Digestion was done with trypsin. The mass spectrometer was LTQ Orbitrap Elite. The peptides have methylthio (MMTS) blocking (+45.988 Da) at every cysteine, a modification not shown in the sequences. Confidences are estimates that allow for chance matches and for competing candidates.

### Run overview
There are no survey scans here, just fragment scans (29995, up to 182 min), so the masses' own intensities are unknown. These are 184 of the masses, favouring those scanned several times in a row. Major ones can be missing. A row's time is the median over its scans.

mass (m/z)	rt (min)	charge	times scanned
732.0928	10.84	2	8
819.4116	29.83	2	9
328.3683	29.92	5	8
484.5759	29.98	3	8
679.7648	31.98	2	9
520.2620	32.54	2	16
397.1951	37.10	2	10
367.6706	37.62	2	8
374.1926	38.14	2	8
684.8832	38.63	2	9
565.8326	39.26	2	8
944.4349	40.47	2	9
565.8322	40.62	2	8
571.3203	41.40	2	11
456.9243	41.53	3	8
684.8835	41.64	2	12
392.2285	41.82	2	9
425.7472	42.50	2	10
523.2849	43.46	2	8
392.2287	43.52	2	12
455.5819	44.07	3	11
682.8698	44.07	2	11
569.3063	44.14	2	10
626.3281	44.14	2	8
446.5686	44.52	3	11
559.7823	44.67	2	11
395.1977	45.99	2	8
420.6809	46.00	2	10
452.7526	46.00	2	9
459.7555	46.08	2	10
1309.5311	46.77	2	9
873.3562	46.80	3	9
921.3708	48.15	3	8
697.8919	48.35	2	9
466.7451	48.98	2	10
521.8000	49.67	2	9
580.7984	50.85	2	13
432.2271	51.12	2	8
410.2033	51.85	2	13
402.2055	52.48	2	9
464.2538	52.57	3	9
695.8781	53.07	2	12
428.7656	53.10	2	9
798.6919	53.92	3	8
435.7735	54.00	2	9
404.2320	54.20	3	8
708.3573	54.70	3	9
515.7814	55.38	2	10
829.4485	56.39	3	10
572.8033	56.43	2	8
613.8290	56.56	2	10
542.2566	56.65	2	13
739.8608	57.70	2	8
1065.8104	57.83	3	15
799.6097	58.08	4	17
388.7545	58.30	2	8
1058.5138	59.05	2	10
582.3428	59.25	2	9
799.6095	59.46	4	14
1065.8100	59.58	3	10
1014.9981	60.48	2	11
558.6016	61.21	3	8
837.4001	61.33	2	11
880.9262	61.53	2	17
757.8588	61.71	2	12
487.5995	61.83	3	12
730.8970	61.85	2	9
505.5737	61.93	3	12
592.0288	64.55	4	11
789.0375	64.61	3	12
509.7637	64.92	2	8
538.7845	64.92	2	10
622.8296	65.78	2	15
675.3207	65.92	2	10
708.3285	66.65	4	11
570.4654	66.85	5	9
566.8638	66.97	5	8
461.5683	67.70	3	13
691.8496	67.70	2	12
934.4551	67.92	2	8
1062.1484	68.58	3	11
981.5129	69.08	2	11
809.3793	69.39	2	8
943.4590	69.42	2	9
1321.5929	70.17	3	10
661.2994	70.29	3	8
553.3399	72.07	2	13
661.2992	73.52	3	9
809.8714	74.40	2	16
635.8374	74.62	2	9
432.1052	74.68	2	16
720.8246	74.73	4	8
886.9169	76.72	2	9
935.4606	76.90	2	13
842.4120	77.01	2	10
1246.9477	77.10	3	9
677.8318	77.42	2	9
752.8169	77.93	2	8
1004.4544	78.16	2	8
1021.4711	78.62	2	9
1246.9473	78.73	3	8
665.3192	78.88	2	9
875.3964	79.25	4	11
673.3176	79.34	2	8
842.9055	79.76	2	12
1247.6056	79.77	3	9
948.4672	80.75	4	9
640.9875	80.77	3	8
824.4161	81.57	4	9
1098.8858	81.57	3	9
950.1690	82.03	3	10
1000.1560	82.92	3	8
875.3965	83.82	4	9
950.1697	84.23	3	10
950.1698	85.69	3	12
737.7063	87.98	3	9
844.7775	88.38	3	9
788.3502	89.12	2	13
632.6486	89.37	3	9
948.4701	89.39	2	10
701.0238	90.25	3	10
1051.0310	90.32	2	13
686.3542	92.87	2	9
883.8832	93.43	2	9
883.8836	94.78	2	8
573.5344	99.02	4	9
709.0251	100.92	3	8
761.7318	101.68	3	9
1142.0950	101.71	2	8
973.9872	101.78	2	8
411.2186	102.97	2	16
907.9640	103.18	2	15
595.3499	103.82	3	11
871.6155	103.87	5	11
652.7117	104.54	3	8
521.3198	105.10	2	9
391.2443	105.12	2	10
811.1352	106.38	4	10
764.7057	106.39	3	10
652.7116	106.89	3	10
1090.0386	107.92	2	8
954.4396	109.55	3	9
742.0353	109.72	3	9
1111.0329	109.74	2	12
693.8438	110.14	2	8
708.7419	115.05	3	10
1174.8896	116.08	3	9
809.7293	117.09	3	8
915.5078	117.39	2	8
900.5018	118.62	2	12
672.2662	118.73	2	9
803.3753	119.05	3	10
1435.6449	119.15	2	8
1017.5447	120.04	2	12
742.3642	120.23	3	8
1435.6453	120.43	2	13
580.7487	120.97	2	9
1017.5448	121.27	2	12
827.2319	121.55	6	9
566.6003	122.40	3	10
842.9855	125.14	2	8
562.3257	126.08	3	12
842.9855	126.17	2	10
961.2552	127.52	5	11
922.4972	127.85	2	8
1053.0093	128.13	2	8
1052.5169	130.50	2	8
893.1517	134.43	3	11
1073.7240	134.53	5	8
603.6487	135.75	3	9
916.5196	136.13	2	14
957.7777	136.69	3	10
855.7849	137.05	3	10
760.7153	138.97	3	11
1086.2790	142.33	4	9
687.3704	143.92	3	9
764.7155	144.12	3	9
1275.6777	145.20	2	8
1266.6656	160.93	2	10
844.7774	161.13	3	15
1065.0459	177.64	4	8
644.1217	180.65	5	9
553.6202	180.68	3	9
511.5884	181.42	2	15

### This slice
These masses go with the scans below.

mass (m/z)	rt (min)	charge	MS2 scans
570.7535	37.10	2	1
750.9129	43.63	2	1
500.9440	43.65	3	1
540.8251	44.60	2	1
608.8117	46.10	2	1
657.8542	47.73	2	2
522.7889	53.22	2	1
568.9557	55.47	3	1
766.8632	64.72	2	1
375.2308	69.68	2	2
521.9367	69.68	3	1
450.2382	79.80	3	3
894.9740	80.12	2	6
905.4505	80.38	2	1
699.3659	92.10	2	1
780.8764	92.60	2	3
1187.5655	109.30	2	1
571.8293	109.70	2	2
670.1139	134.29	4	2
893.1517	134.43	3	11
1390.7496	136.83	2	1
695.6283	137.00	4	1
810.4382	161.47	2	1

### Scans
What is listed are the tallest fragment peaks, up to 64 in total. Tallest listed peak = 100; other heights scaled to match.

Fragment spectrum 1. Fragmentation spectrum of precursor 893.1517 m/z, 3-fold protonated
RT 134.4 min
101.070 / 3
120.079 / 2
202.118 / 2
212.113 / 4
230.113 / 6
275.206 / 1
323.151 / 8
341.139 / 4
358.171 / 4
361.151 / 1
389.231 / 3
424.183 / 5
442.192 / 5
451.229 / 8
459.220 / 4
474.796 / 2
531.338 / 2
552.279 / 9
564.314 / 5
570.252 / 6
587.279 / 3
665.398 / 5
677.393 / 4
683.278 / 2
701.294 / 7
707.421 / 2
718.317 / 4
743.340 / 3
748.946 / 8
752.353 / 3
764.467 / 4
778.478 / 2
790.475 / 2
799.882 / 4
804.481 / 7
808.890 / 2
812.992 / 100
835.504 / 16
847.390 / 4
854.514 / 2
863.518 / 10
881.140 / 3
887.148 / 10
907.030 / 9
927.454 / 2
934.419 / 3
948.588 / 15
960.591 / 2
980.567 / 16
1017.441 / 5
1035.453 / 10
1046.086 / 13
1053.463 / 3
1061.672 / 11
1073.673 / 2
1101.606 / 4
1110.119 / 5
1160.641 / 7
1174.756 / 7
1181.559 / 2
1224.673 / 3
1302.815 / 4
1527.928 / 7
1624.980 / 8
Plausible peptides:
* QTQTQMFSTPPQQLILGIIYNKK (99%)
Assignments: 101.070 a1 | 120.079 F immonium | 202.118 a2 | 230.113 b2 | 275.206 y2 | 358.171 b3 | 361.151 internal TQM | 442.192 b4-NH3 | 451.229 internal PPQQ | 459.220 b4 | 474.796 y8++ | 531.338 y9++ | 564.314 internal PPQQL | 570.252 b5-NH3 | 587.279 b5 | 665.398 y5 | 701.294 b6-NH3 | 707.421 y12-NH3++ | 718.317 b6 | 764.467 y13++ | 778.478 y6 | 804.481 y14-NH3++ | 812.992 y14++ | 835.504 y7 | 854.514 y15-H2O++ | 863.518 y15++ | 887.148 precursor-H2O+++ | 907.030 y16++ | 948.588 y8 | 980.567 y17++ | 1035.453 b9-H2O | 1046.086 y18++ | 1053.463 b9 | 1061.672 y9 | 1101.606 y19-NH3++ | 1110.119 y19++ | 1160.641 y20++ | 1174.756 y10 | 1224.673 y21++ | 1302.815 y11 | 1527.928 y13 | 1624.980 y14

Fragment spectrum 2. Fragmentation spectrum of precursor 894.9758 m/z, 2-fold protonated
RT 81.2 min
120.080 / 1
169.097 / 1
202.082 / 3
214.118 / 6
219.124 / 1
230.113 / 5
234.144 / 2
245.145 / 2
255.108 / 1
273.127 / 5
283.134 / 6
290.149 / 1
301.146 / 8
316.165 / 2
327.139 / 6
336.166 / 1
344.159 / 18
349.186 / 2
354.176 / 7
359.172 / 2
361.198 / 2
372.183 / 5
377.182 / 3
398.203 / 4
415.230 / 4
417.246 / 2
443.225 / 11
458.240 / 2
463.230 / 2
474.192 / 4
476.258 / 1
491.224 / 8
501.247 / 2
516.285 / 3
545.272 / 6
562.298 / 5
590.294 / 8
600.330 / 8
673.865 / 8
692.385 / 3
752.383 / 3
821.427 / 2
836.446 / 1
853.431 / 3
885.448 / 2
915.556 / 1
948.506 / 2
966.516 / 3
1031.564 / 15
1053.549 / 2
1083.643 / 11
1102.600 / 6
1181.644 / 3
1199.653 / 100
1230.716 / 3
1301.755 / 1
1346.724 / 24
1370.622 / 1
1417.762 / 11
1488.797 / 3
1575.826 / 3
Plausible peptides: no peptide assigned

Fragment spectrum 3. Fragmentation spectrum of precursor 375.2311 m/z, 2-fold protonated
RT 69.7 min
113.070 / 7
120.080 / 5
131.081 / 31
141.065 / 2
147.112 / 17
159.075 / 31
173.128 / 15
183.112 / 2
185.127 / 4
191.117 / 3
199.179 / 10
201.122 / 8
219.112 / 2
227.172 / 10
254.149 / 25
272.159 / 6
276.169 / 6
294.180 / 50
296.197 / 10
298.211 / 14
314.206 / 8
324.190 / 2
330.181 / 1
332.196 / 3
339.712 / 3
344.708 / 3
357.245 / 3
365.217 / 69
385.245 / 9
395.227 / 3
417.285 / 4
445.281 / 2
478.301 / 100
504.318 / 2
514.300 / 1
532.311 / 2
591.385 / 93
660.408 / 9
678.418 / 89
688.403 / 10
Plausible peptides:
* ASLLAFK (99%)
Assignments: 120.080 F immonium | 131.081 a2 | 141.065 b2-H2O | 147.112 y1 | 159.075 b2 | 173.128 internal SL-CO | 183.112 internal SL-H2O | 185.127 internal LA | 191.117 internal AF-CO | 199.179 internal LL-CO | 201.122 internal SL | 219.112 internal AF | 227.172 internal LL | 254.149 b3-H2O | 272.159 b3 | 276.169 y2-H2O | 294.180 y2 | 296.197 y5++ | 298.211 internal LLA | 314.206 internal SLL | 332.196 internal LAF | 339.712 y6++ | 365.217 y3 | 385.245 b4 | 445.281 internal LLAF | 478.301 y4 | 591.385 y5 | 660.408 y6-H2O | 678.418 y6

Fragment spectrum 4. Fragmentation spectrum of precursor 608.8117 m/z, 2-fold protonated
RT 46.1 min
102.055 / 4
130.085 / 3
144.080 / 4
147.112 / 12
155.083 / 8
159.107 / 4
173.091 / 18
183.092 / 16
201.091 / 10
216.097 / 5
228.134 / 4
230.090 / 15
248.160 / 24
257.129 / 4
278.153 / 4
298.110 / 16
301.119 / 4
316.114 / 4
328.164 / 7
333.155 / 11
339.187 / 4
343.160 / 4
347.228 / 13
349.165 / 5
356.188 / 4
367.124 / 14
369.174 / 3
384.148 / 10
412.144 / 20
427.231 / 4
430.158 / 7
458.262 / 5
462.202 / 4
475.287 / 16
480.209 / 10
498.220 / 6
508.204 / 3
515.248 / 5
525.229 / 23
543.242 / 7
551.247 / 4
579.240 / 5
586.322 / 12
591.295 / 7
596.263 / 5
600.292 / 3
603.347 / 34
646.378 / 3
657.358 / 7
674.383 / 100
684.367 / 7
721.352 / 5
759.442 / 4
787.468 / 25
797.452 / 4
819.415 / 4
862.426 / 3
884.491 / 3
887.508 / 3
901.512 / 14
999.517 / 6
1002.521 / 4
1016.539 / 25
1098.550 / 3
Plausible peptides:
* EADNLAQQVTK (99%)
Assignments: 102.055 a1 | 130.085 y1-NH3 | 147.112 y1 | 173.091 a2 | 228.134 internal NL | 248.160 y2 | 316.114 b3 | 328.164 internal AQQ | 343.160 internal DNL | 347.228 y3 | 412.144 b4-H2O | 427.231 internal NLAQ | 430.158 b4 | 458.262 y4-NH3 | 475.287 y4 | 515.248 a5 | 525.229 b5-H2O | 543.242 b5 | 586.322 y5-NH3 | 596.263 b6-H2O | 603.347 y5 | 657.358 y6-NH3 | 674.383 y6 | 787.468 y7 | 884.491 y8-NH3 | 901.512 y8 | 999.517 y9-NH3 | 1016.539 y9

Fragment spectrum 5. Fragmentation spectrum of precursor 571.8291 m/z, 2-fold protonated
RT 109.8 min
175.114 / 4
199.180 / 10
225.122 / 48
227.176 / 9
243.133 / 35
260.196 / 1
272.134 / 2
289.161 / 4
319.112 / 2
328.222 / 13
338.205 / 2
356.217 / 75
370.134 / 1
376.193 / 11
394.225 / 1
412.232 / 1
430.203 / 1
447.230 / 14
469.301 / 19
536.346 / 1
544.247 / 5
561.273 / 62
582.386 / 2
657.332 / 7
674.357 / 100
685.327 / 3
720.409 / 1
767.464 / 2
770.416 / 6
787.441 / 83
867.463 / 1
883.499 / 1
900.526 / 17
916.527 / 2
Plausible peptides:
* (+42.01)-SLLLLNASNR (50%)
* (+42.01)-SLLILNASNR (50%)
Assignments, taking the likeliest candidate: 199.180 internal LL-CO | 225.122 b2-H2O | 227.176 internal LL | 243.133 b2 | 272.134 y2-NH3 | 289.161 y2 | 328.222 a3 | 338.205 b3-H2O | 356.217 b3 | 376.193 y3 | 394.225 y7++ | 430.203 y4-NH3 | 447.230 y4 | 469.301 b4 | 544.247 y5-NH3 | 561.273 y5 | 582.386 b5 | 657.332 y6-NH3 | 674.357 y6 | 767.464 b7 | 770.416 y7-NH3 | 787.441 y7 | 883.499 y8-NH3 | 900.526 y8

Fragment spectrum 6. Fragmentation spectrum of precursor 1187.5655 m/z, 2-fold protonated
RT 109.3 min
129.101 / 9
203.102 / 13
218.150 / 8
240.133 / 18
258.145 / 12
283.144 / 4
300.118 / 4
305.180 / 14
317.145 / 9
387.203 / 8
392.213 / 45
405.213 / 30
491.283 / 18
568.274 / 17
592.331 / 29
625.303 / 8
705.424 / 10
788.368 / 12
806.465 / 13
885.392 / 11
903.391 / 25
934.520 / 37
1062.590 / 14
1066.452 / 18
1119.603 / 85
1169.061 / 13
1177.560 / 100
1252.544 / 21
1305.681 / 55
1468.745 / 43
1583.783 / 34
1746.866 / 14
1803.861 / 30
Plausible peptides: unassigned

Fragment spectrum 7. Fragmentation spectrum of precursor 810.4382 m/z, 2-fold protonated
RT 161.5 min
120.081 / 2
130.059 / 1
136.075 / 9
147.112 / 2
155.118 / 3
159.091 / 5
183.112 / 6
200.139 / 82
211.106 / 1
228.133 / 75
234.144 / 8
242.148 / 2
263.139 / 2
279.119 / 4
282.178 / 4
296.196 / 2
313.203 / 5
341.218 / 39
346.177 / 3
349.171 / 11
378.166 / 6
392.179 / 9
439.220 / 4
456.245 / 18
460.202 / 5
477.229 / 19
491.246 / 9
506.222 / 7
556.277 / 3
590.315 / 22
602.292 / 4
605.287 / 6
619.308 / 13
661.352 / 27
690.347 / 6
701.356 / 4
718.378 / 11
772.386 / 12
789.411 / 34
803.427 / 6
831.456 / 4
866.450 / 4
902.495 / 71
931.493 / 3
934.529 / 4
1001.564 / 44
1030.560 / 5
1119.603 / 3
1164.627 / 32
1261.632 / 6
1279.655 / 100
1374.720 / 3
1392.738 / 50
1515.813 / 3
Plausible peptides:
* NLIDYVIQALQDSK (99%)
Assignments: 136.075 Y immonium | 147.112 y1 | 200.139 a2 | 211.106 b2-NH3 | 228.133 b2 | 234.144 y2 | 242.148 internal IQ | 263.139 internal YV | 341.218 b3 | 349.171 y3 | 378.166 internal DYV | 392.179 internal IDY | 439.220 b4-NH3 | 456.245 b4 | 460.202 y4-NH3 | 477.229 y4 | 590.315 y5 | 619.308 b5 | 661.352 y6 | 701.356 b6-NH3 | 718.378 b6 | 772.386 y7-NH3 | 789.411 y7 | 831.456 b7 | 902.495 y8 | 1001.564 y9 | 1030.560 b9 | 1164.627 y10 | 1261.632 y11-H2O | 1279.655 y11 | 1374.720 y12-H2O | 1392.738 y12

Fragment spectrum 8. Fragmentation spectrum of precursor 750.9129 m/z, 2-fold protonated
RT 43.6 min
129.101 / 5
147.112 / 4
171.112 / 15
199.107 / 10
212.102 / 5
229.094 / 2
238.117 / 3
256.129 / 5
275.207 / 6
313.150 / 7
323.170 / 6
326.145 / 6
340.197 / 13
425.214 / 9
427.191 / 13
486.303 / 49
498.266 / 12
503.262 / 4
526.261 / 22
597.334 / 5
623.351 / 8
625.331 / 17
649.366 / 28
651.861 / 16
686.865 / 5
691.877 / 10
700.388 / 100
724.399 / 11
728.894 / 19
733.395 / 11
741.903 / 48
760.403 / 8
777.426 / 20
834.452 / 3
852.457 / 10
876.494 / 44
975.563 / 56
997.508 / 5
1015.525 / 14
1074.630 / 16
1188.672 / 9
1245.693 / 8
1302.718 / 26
Plausible peptides:
* TPGGNVVVQYPNKK (99%)
Assignments: 129.101 y1-H2O | 147.112 y1 | 171.112 a2 | 199.107 b2 | 212.102 internal PN | 229.094 internal GGN | 238.117 b3-H2O | 256.129 b3 | 275.207 y2 | 313.150 b4 | 326.145 internal PGGN | 340.197 internal PNK | 425.214 internal PGGNV | 427.191 b5 | 486.303 y4 | 498.266 a6 | 503.262 internal YPNK | 526.261 b6 | 597.334 a7 | 623.351 y11++ | 625.331 b7 | 649.366 y5 | 651.861 y12++ | 691.877 y13-NH3++ | 700.388 y13++ | 724.399 b8 | 741.903 precursor-H2O++ | 760.403 y6-NH3 | 777.426 y6 | 834.452 b9-H2O | 852.457 b9 | 876.494 y7 | 975.563 y8 | 997.508 b10-H2O | 1015.525 b10 | 1074.630 y9 | 1188.672 y10 | 1245.693 y11 | 1302.718 y12

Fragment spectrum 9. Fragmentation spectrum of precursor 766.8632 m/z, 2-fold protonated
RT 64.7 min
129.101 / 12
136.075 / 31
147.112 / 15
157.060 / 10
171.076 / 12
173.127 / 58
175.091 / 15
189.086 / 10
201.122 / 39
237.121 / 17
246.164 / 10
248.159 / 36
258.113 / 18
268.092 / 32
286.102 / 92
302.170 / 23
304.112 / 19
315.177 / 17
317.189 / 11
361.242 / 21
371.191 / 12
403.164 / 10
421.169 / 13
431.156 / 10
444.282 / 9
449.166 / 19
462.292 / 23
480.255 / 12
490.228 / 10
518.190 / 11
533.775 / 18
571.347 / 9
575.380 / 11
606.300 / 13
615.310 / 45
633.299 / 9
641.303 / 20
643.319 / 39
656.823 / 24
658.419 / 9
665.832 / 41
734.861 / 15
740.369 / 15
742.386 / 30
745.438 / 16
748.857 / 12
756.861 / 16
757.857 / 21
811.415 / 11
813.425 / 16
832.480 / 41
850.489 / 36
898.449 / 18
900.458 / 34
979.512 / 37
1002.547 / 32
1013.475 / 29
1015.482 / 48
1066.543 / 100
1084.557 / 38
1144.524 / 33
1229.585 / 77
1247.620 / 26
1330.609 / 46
Plausible peptides: no peptide assigned

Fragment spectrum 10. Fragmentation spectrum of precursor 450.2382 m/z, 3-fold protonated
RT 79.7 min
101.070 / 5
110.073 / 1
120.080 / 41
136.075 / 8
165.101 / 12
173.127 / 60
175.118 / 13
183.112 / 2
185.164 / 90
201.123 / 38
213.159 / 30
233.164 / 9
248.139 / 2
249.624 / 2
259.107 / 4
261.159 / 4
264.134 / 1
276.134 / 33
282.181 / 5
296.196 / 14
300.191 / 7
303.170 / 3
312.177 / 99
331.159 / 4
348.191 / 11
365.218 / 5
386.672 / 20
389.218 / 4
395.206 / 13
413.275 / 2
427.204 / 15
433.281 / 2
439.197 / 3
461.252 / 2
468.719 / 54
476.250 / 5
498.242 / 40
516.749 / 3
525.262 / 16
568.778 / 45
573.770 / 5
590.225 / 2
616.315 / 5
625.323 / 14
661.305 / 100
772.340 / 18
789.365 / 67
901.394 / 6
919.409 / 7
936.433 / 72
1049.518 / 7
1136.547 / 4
Plausible peptides:
* VLSLFQYADHR (99%)
Assignments: 101.070 Q immonium | 110.073 H immonium | 120.080 F immonium | 136.075 Y immonium | 173.127 internal LS-CO | 175.118 y1 | 183.112 internal LS-H2O | 185.164 a2 | 201.123 internal LS | 213.159 b2 | 233.164 internal LF-CO | 248.139 internal FQ-CO | 249.624 y4++ | 261.159 internal LF | 276.134 internal FQ | 282.181 b3-H2O | 300.191 b3 | 312.177 y2 | 331.159 y5++ | 348.191 internal SLF | 386.672 y6-NH3++ | 389.218 internal LFQ | 413.275 b4 | 427.204 y3 | 439.197 internal FQY | 468.719 y7++ | 476.250 internal SLFQ | 498.242 y4 | 516.749 y8-NH3++ | 525.262 y8++ | 568.778 y9++ | 616.315 y10-H2O++ | 625.323 y10++ | 661.305 y5 | 772.340 y6-NH3 | 789.365 y6 | 919.409 y7-NH3 | 936.433 y7 | 1049.518 y8 | 1136.547 y9

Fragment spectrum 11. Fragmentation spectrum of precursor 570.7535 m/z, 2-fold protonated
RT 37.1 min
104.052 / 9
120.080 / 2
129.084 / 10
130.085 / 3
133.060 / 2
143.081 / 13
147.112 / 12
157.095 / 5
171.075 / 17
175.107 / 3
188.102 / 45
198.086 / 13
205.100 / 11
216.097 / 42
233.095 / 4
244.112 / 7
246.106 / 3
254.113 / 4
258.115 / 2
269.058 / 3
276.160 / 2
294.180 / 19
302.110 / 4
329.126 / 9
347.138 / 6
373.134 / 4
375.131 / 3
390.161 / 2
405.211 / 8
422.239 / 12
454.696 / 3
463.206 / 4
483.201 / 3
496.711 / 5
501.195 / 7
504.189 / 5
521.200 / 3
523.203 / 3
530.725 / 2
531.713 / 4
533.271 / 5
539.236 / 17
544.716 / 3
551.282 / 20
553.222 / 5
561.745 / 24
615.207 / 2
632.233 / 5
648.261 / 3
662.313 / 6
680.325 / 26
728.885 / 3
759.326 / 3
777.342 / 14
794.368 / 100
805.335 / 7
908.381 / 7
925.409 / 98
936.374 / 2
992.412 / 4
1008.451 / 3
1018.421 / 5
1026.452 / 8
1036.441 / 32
Plausible peptides:
* NTMNEEQFK (99%)
Assignments: 104.052 M immonium | 120.080 F immonium | 130.085 y1-NH3 | 147.112 y1 | 188.102 a2 | 198.086 b2-H2O | 205.100 internal TM-CO | 216.097 b2 | 233.095 internal TM | 294.180 y2 | 329.126 b3-H2O | 347.138 b3 | 373.134 internal NEE | 375.131 internal MNE | 405.211 y3-NH3 | 422.239 y3 | 454.696 y7-NH3++ | 463.206 y7++ | 501.195 internal NEEQ | 533.271 y4-H2O | 551.282 y4 | 561.745 precursor-H2O++ | 662.313 y5-H2O | 680.325 y5 | 777.342 y6-NH3 | 794.368 y6 | 908.381 y7-NH3 | 925.409 y7 | 1008.451 y8-H2O | 1026.452 y8

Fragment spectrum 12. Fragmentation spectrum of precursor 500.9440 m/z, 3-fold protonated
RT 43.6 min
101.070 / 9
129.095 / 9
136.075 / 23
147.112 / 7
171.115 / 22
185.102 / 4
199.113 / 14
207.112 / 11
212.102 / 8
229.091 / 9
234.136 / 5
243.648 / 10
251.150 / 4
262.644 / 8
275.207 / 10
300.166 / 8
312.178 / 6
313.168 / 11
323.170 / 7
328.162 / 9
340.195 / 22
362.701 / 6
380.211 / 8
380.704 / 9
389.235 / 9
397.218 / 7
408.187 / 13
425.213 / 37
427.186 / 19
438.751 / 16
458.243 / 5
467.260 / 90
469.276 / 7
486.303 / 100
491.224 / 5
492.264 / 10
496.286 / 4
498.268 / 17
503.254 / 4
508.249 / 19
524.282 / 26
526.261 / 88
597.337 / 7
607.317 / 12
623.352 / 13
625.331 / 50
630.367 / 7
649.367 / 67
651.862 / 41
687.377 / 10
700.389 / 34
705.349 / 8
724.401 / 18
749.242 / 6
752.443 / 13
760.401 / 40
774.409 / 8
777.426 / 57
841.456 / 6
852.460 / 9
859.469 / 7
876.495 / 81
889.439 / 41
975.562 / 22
The same neutral mass as scan 8, at another charge and at about the same time. Recurring here: that scan's y4, y5, y6, y7, y8, y11++, y12++ and y13++.
Plausible peptides:
* TPGGNVVVQYPNKK (99%)
Assignments: 101.070 Q immonium | 136.075 Y immonium | 147.112 y1 | 171.115 a2 | 212.102 internal PN | 229.091 internal GGN | 275.207 y2 | 328.162 internal GGNV | 380.704 y6-NH3++ | 425.213 internal PGGNV | 438.751 y7++ | 467.260 y13+++ | 469.276 y4-NH3 | 486.303 y4 | 498.268 a6 | 508.249 b6-H2O | 524.282 internal PGGNVV | 526.261 b6 | 597.337 a7 | 607.317 b7-H2O | 623.352 y11++ | 625.331 b7 | 649.367 y5 | 651.862 y12++ | 700.389 y13++ | 724.401 b8 | 760.401 y6-NH3 | 777.426 y6 | 852.460 b9 | 859.469 y7-NH3 | 876.495 y7 | 975.562 y8

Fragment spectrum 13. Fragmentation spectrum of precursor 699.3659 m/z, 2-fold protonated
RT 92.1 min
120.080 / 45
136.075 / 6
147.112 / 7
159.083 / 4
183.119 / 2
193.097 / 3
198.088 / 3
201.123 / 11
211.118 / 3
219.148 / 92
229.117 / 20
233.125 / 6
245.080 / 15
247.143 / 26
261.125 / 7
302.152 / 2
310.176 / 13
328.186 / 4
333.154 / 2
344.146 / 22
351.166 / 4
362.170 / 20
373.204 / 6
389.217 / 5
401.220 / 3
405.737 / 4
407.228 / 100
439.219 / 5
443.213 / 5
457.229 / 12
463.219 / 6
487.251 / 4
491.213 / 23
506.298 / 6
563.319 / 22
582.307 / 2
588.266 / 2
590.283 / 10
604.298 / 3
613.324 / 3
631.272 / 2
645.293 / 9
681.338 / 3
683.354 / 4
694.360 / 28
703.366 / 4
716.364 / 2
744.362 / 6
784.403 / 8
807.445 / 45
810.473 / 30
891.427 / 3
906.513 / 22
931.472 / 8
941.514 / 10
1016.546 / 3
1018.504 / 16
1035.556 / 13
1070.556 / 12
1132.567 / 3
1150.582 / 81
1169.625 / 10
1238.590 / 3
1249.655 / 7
Plausible peptides:
* FVDEVIMGVPYK isolated at M+1 (90%)
Assignments: 120.080 F immonium | 136.075 Y immonium | 147.112 y1 | 219.148 a2 | 247.143 b2 | 261.125 internal PY | 302.152 internal IMG | 310.176 y2 | 344.146 internal VDE | 362.170 b3 | 389.217 y3-H2O | 401.220 internal VIMG | 407.228 y3 | 443.213 internal VDEV | 463.219 a4 | 491.213 b4 | 506.298 y4 | 563.319 y5 | 590.283 b5 | 694.360 y6 | 703.366 b6 | 807.445 y7 | 891.427 b8 | 906.513 y8 | 1035.556 y9 | 1132.567 y10-H2O | 1150.582 y10 | 1249.655 y11
Likely interfering peptide: EVVEMPLLNPEK [z=2] - 229.117 b2 | 328.186 b3 | 457.229 b4 | 487.251 y4 | 588.266 b5 | 810.473 y7 | 941.514 y8 | 1070.556 y9 | 1169.625 y10

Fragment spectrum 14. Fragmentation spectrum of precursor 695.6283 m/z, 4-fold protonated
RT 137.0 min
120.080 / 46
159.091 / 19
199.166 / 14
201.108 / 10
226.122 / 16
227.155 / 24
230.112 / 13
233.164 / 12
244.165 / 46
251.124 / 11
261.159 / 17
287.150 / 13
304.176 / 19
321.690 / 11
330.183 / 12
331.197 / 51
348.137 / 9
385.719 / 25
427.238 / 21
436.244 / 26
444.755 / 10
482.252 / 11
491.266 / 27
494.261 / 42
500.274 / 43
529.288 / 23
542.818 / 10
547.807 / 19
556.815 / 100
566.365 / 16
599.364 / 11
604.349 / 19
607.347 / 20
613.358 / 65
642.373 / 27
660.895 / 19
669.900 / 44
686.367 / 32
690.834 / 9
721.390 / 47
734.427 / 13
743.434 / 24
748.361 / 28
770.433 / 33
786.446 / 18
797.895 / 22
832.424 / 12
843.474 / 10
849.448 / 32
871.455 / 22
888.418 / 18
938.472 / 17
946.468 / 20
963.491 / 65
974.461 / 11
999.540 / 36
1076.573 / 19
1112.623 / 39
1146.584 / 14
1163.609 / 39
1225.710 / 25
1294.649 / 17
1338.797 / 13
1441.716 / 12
Plausible peptides:
* FRPQLQTQLILFMSLNQNIYSPK (99%)
Assignments: 120.080 F immonium | 230.112 internal QT | 233.164 internal LF-CO | 244.165 y2 | 261.159 internal LF | 287.150 b2-NH3 | 304.176 b2 | 321.690 b5++ | 331.197 y3 | 385.719 b6++ | 427.238 b7-H2O++ | 436.244 b7++ | 482.252 y8++ | 491.266 b8-H2O++ | 494.261 y4 | 500.274 b8++ | 529.288 b4 | 547.807 b9-H2O++ | 556.815 b9++ | 604.349 b10-H2O++ | 607.347 y5 | 613.358 b10++ | 642.373 b5 | 660.895 b11-H2O++ | 669.900 b11++ | 721.390 y6 | 734.427 b12-H2O++ | 743.434 b12++ | 770.433 b6 | 832.424 y7-NH3 | 849.448 y7 | 946.468 y8-NH3 | 963.491 y8 | 999.540 b8 | 1076.573 y9 | 1112.623 b9 | 1146.584 y10-NH3 | 1163.609 y10 | 1225.710 b10 | 1294.649 y11 | 1338.797 b11 | 1441.716 y12

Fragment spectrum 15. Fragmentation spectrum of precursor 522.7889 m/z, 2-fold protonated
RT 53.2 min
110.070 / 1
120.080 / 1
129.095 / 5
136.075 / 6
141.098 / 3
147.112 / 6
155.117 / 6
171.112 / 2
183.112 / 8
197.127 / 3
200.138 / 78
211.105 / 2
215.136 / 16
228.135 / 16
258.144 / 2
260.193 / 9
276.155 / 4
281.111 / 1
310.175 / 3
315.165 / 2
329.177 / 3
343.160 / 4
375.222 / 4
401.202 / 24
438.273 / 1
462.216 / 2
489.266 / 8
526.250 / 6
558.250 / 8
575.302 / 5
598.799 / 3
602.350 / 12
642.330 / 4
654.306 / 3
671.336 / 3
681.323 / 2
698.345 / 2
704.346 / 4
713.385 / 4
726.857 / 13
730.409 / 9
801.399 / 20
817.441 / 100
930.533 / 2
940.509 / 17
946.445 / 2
Plausible peptides:
* NISQLNDIK (99%)
Assignments: 147.112 y1 | 200.138 a2 | 211.105 b2-NH3 | 228.135 b2 | 260.193 y2 | 315.165 b3 | 343.160 internal LND | 375.222 y3 | 489.266 y4 | 602.350 y5 | 713.385 y6-NH3 | 730.409 y6 | 817.441 y7 | 930.533 y8

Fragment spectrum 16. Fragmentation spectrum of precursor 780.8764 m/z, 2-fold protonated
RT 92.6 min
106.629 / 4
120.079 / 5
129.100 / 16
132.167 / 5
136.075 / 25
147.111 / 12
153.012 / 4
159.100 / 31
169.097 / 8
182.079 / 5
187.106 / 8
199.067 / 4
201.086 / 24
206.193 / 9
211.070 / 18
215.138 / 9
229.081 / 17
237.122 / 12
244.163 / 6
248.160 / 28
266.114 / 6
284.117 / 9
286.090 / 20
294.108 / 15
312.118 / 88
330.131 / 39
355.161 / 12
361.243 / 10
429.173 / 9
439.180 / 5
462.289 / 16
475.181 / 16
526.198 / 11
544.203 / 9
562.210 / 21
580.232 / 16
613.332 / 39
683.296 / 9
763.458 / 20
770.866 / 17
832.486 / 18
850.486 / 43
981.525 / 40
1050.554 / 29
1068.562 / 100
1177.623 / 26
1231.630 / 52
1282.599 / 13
Plausible peptides:
* (+26.02)-DSTYSMSSTLTLTK (90%)
Assignments: 129.100 y1-H2O | 136.075 Y immonium | 147.111 y1 | 201.086 a2 | 211.070 b2-H2O | 215.138 internal TL | 229.081 b2 | 248.160 y2 | 312.118 b3-H2O | 330.131 b3 | 361.243 y3 | 439.180 internal STYS | 462.289 y4 | 475.181 b4-H2O | 562.210 b5-H2O | 580.232 b5 | 763.458 y7 | 832.486 y8-H2O | 850.486 y8 | 981.525 y9 | 1050.554 y10-H2O | 1068.562 y10 | 1231.630 y11

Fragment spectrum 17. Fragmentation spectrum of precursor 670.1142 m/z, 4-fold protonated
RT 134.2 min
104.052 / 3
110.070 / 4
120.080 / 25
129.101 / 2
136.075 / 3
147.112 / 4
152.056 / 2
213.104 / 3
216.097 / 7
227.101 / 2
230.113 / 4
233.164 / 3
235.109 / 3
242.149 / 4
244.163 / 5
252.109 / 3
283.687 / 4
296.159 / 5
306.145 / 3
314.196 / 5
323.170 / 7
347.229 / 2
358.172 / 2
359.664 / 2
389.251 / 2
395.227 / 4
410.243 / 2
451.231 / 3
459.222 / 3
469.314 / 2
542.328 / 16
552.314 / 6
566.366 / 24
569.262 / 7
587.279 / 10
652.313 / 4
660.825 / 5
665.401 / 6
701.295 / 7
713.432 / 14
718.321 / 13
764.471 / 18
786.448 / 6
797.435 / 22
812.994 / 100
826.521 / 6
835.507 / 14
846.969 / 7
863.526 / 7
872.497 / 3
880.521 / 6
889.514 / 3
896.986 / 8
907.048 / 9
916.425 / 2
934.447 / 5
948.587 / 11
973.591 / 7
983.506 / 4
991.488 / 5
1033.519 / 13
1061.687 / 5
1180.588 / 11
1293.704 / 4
The same neutral mass as scan 1, in a different charge state and at about the same time. Shared peaks include scan 1's y5, y7, y8, y9, y13++, y14++, y15++ and y16++.
Plausible peptides:
* QTQTQMFSTPPQQLILGIIYNKK (99%)
Assignments: 104.052 M immonium | 120.080 F immonium | 129.101 y1-H2O | 136.075 Y immonium | 147.112 y1 | 230.113 b2 | 235.109 internal FS | 242.149 internal QL | 296.159 internal TPP | 323.170 internal PPQ | 358.172 b3 | 389.251 y3 | 451.231 internal PPQQ | 459.222 b4 | 542.328 y14+++ | 552.314 y4 | 569.262 b5-H2O | 587.279 b5 | 665.401 y5 | 701.295 b6-NH3 | 718.321 b6 | 764.471 y13++ | 812.994 y14++ | 835.507 y7 | 863.526 y15++ | 907.048 y16++ | 948.587 y8 | 1061.687 y9

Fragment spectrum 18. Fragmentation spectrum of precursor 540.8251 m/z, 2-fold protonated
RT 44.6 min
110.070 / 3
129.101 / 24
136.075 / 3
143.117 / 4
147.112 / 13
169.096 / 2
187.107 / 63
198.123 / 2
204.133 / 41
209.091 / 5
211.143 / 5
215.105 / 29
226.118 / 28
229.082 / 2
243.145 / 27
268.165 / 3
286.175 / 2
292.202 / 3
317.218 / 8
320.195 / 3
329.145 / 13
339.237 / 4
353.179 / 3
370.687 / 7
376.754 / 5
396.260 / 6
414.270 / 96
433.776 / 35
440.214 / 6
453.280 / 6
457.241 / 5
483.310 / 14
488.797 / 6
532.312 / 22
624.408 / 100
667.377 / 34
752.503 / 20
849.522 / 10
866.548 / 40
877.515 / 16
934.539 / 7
Plausible peptides:
* DVNKPIPLGK (99%)
Assignments: 129.101 y1-H2O | 147.112 y1 | 187.107 a2 | 204.133 y2 | 211.143 internal PI | 215.105 b2 | 243.145 internal NK | 268.165 internal PLG | 317.218 y3 | 329.145 b3 | 339.237 internal KPI | 376.754 y7++ | 396.260 y4-H2O | 414.270 y4 | 433.776 y8++ | 440.214 b4-NH3 | 453.280 internal NKPI | 457.241 b4 | 483.310 y9++ | 532.312 precursor-NH3++ | 624.408 y6 | 667.377 b6 | 752.503 y7 | 849.522 y8-NH3 | 866.548 y8 | 877.515 b8 | 934.539 b9

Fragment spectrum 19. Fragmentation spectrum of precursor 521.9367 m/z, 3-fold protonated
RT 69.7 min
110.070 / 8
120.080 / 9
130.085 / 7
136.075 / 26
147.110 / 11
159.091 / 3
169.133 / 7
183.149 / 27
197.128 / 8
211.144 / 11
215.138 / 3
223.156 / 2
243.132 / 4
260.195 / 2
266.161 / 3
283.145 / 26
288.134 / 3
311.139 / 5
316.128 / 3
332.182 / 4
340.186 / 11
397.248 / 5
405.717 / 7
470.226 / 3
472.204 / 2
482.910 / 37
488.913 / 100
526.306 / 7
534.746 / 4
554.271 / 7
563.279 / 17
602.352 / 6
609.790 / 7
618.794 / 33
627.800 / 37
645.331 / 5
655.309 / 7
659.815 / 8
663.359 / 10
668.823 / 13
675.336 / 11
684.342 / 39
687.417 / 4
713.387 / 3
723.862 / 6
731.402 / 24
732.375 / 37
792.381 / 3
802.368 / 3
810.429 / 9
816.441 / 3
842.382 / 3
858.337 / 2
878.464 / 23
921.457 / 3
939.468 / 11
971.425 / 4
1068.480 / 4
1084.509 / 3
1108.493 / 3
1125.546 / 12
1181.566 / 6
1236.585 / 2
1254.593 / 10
Plausible peptides:
* VPIEWEFHEIHK (99%)
Assignments: 110.070 H immonium | 120.080 F immonium | 130.085 y1-NH3 | 159.091 W immonium | 169.133 a2 | 197.128 b2 | 266.161 y2-H2O | 332.182 y5++ | 340.186 internal PIE | 405.717 y6++ | 488.913 y11+++ | 554.271 y8-H2O++ | 563.279 y8++ | 618.794 y9-H2O++ | 627.800 y9++ | 655.309 internal PIEWE | 663.359 y5 | 675.336 y10-H2O++ | 684.342 y10++ | 723.862 y11-H2O++ | 810.429 y6 | 921.457 y7-H2O | 939.468 y7 | 1125.546 y8 | 1236.585 y9-H2O | 1254.593 y9

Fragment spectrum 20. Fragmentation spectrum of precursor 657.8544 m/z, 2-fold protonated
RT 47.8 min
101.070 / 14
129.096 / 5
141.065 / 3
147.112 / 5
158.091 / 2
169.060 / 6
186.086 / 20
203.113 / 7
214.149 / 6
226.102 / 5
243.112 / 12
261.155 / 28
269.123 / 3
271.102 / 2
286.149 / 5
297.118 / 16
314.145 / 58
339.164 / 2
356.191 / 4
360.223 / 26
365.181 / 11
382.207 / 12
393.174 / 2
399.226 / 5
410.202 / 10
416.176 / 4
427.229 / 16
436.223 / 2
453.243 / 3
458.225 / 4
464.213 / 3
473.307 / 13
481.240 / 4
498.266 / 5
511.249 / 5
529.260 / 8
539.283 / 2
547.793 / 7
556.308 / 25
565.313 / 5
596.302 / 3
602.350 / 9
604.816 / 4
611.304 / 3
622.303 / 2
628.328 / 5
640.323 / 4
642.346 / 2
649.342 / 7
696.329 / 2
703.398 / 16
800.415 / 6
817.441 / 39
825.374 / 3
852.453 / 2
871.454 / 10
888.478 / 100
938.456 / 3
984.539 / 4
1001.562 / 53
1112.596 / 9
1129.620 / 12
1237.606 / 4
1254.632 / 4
Plausible peptides:
* ANQLANTEIVNK (99%)
Assignments: 101.070 Q immonium | 147.112 y1 | 158.091 a2 | 169.060 b2-NH3 | 186.086 b2 | 261.155 y2 | 286.149 a3 | 297.118 b3-NH3 | 314.145 b3 | 356.191 internal NQL | 360.223 y3 | 410.202 b4-NH3 | 416.176 internal ANTE | 427.229 b4 | 458.225 internal NTEI | 473.307 y4 | 481.240 b5-NH3 | 498.266 b5 | 556.308 y10-H2O++ | 565.313 y10++ | 602.350 y5 | 649.342 precursor-NH3++ | 696.329 b7-NH3 | 703.398 y6 | 800.415 y7-NH3 | 817.441 y7 | 825.374 b8-NH3 | 871.454 y8-NH3 | 888.478 y8 | 938.456 b9-NH3 | 984.539 y9-NH3 | 1001.562 y9 | 1112.596 y10-NH3 | 1129.620 y10

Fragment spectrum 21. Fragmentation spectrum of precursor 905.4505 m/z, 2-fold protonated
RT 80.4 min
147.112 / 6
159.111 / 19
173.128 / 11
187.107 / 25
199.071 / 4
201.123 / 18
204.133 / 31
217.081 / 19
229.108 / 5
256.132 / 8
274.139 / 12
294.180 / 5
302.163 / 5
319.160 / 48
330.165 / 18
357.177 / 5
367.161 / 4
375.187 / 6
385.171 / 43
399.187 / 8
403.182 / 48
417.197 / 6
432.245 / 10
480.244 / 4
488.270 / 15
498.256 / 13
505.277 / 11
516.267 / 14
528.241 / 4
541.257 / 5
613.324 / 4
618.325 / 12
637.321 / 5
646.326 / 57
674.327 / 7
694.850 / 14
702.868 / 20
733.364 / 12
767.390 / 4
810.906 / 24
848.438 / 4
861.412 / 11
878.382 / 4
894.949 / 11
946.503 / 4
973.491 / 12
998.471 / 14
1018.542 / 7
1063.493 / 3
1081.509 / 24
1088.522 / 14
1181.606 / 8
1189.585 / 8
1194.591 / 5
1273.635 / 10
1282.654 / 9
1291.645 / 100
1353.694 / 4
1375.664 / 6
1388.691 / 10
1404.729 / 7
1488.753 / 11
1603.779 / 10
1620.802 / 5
Plausible peptides:
* DIGGNATTDQFTTEVIK (90%)
Assignments: 147.112 y1 | 201.123 a2 | 528.241 b6 | 1181.606 y10 | 1282.654 y11 | 1353.694 y12

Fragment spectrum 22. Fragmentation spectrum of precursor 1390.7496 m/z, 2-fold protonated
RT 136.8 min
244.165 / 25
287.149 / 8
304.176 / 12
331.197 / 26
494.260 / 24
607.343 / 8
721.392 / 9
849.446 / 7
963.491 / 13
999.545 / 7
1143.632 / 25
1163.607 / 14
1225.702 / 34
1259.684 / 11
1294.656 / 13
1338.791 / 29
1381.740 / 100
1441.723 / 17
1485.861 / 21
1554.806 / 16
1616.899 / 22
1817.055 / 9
Plausible peptides:
* FRPQLQTQLILFMSLNQNIYSPK isolated at M+1 (99%)
Assignments: 244.165 y2 | 287.149 b2-NH3 | 304.176 b2 | 331.197 y3 | 494.260 y4 | 607.343 y5 | 721.392 y6 | 849.446 y7 | 963.491 y8 | 999.545 b8 | 1143.632 b19++ | 1163.607 y10 | 1225.702 b10 | 1259.684 b21-H2O++ | 1294.656 y11 | 1338.791 b11 | 1381.740 precursor-NH3++ | 1441.723 y12 | 1485.861 b12 | 1554.806 y13 | 1616.899 b13

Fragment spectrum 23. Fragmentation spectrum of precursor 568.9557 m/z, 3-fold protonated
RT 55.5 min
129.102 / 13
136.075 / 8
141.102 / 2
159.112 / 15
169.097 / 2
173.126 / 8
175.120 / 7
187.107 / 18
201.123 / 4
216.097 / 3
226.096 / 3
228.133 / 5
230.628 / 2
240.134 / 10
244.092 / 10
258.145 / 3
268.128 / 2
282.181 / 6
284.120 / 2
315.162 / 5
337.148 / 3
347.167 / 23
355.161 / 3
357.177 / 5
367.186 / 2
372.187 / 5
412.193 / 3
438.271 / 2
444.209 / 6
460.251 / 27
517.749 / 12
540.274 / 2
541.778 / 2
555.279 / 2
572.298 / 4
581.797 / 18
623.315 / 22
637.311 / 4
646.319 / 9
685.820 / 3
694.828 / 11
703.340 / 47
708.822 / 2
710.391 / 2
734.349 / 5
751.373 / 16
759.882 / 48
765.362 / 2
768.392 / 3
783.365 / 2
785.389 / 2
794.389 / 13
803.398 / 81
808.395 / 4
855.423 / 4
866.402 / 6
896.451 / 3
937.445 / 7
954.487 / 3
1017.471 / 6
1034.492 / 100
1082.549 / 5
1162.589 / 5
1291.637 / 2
Plausible peptides:
* VSLNEKPSDQFLGDR (99%)
Assignments: 159.112 a2 | 169.097 b2-H2O | 175.120 y1 | 187.107 b2 | 201.123 internal SL | 216.097 internal NE-CO | 228.133 internal LN | 230.628 y4++ | 240.134 internal EK-H2O | 244.092 internal NE | 258.145 internal EK | 282.181 b3-H2O | 347.167 y3 | 357.177 internal LNE | 372.187 internal NEK | 444.209 internal SLNE | 460.251 y4 | 517.749 y9++ | 581.797 y10++ | 623.315 b11++ | 637.311 y11-H2O++ | 646.319 y11++ | 694.828 y12-NH3++ | 703.340 y12++ | 751.373 y13-NH3++ | 759.882 y13++ | 794.389 y14-H2O++ | 803.398 y14++ | 937.445 y8 | 1017.471 y9-NH3 | 1034.492 y9 | 1162.589 y10 | 1291.637 y11

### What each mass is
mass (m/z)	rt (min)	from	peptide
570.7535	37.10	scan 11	NTMNEEQFK
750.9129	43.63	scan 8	TPGGNVVVQYPNKK
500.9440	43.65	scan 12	TPGGNVVVQYPNKK
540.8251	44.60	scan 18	DVNKPIPLGK
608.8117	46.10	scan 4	EADNLAQQVTK
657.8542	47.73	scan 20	ANQLANTEIVNK
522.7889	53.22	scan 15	NISQLNDIK
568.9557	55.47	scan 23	VSLNEKPSDQFLGDR
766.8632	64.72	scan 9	unlabelled
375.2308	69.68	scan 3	ASLLAFK
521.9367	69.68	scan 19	VPIEWEFHEIHK
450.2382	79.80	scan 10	VLSLFQYADHR
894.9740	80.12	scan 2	unlabelled
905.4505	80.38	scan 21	DIGGNATTDQFTTEVIK
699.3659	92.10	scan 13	FVDEVIMGVPYK isolated at M+1
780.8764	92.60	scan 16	(+26.02)-DSTYSMSSTLTLTK
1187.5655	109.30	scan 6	unlabelled
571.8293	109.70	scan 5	(+42.01)-SLLLLNASNR (I or L uncertain)
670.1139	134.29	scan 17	QTQTQMFSTPPQQLILGIIYNKK
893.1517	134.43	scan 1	QTQTQMFSTPPQQLILGIIYNKK
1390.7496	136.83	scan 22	FRPQLQTQLILFMSLNQNIYSPK isolated at M+1
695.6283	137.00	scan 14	FRPQLQTQLILFMSLNQNIYSPK
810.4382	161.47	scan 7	NLIDYVIQALQDSK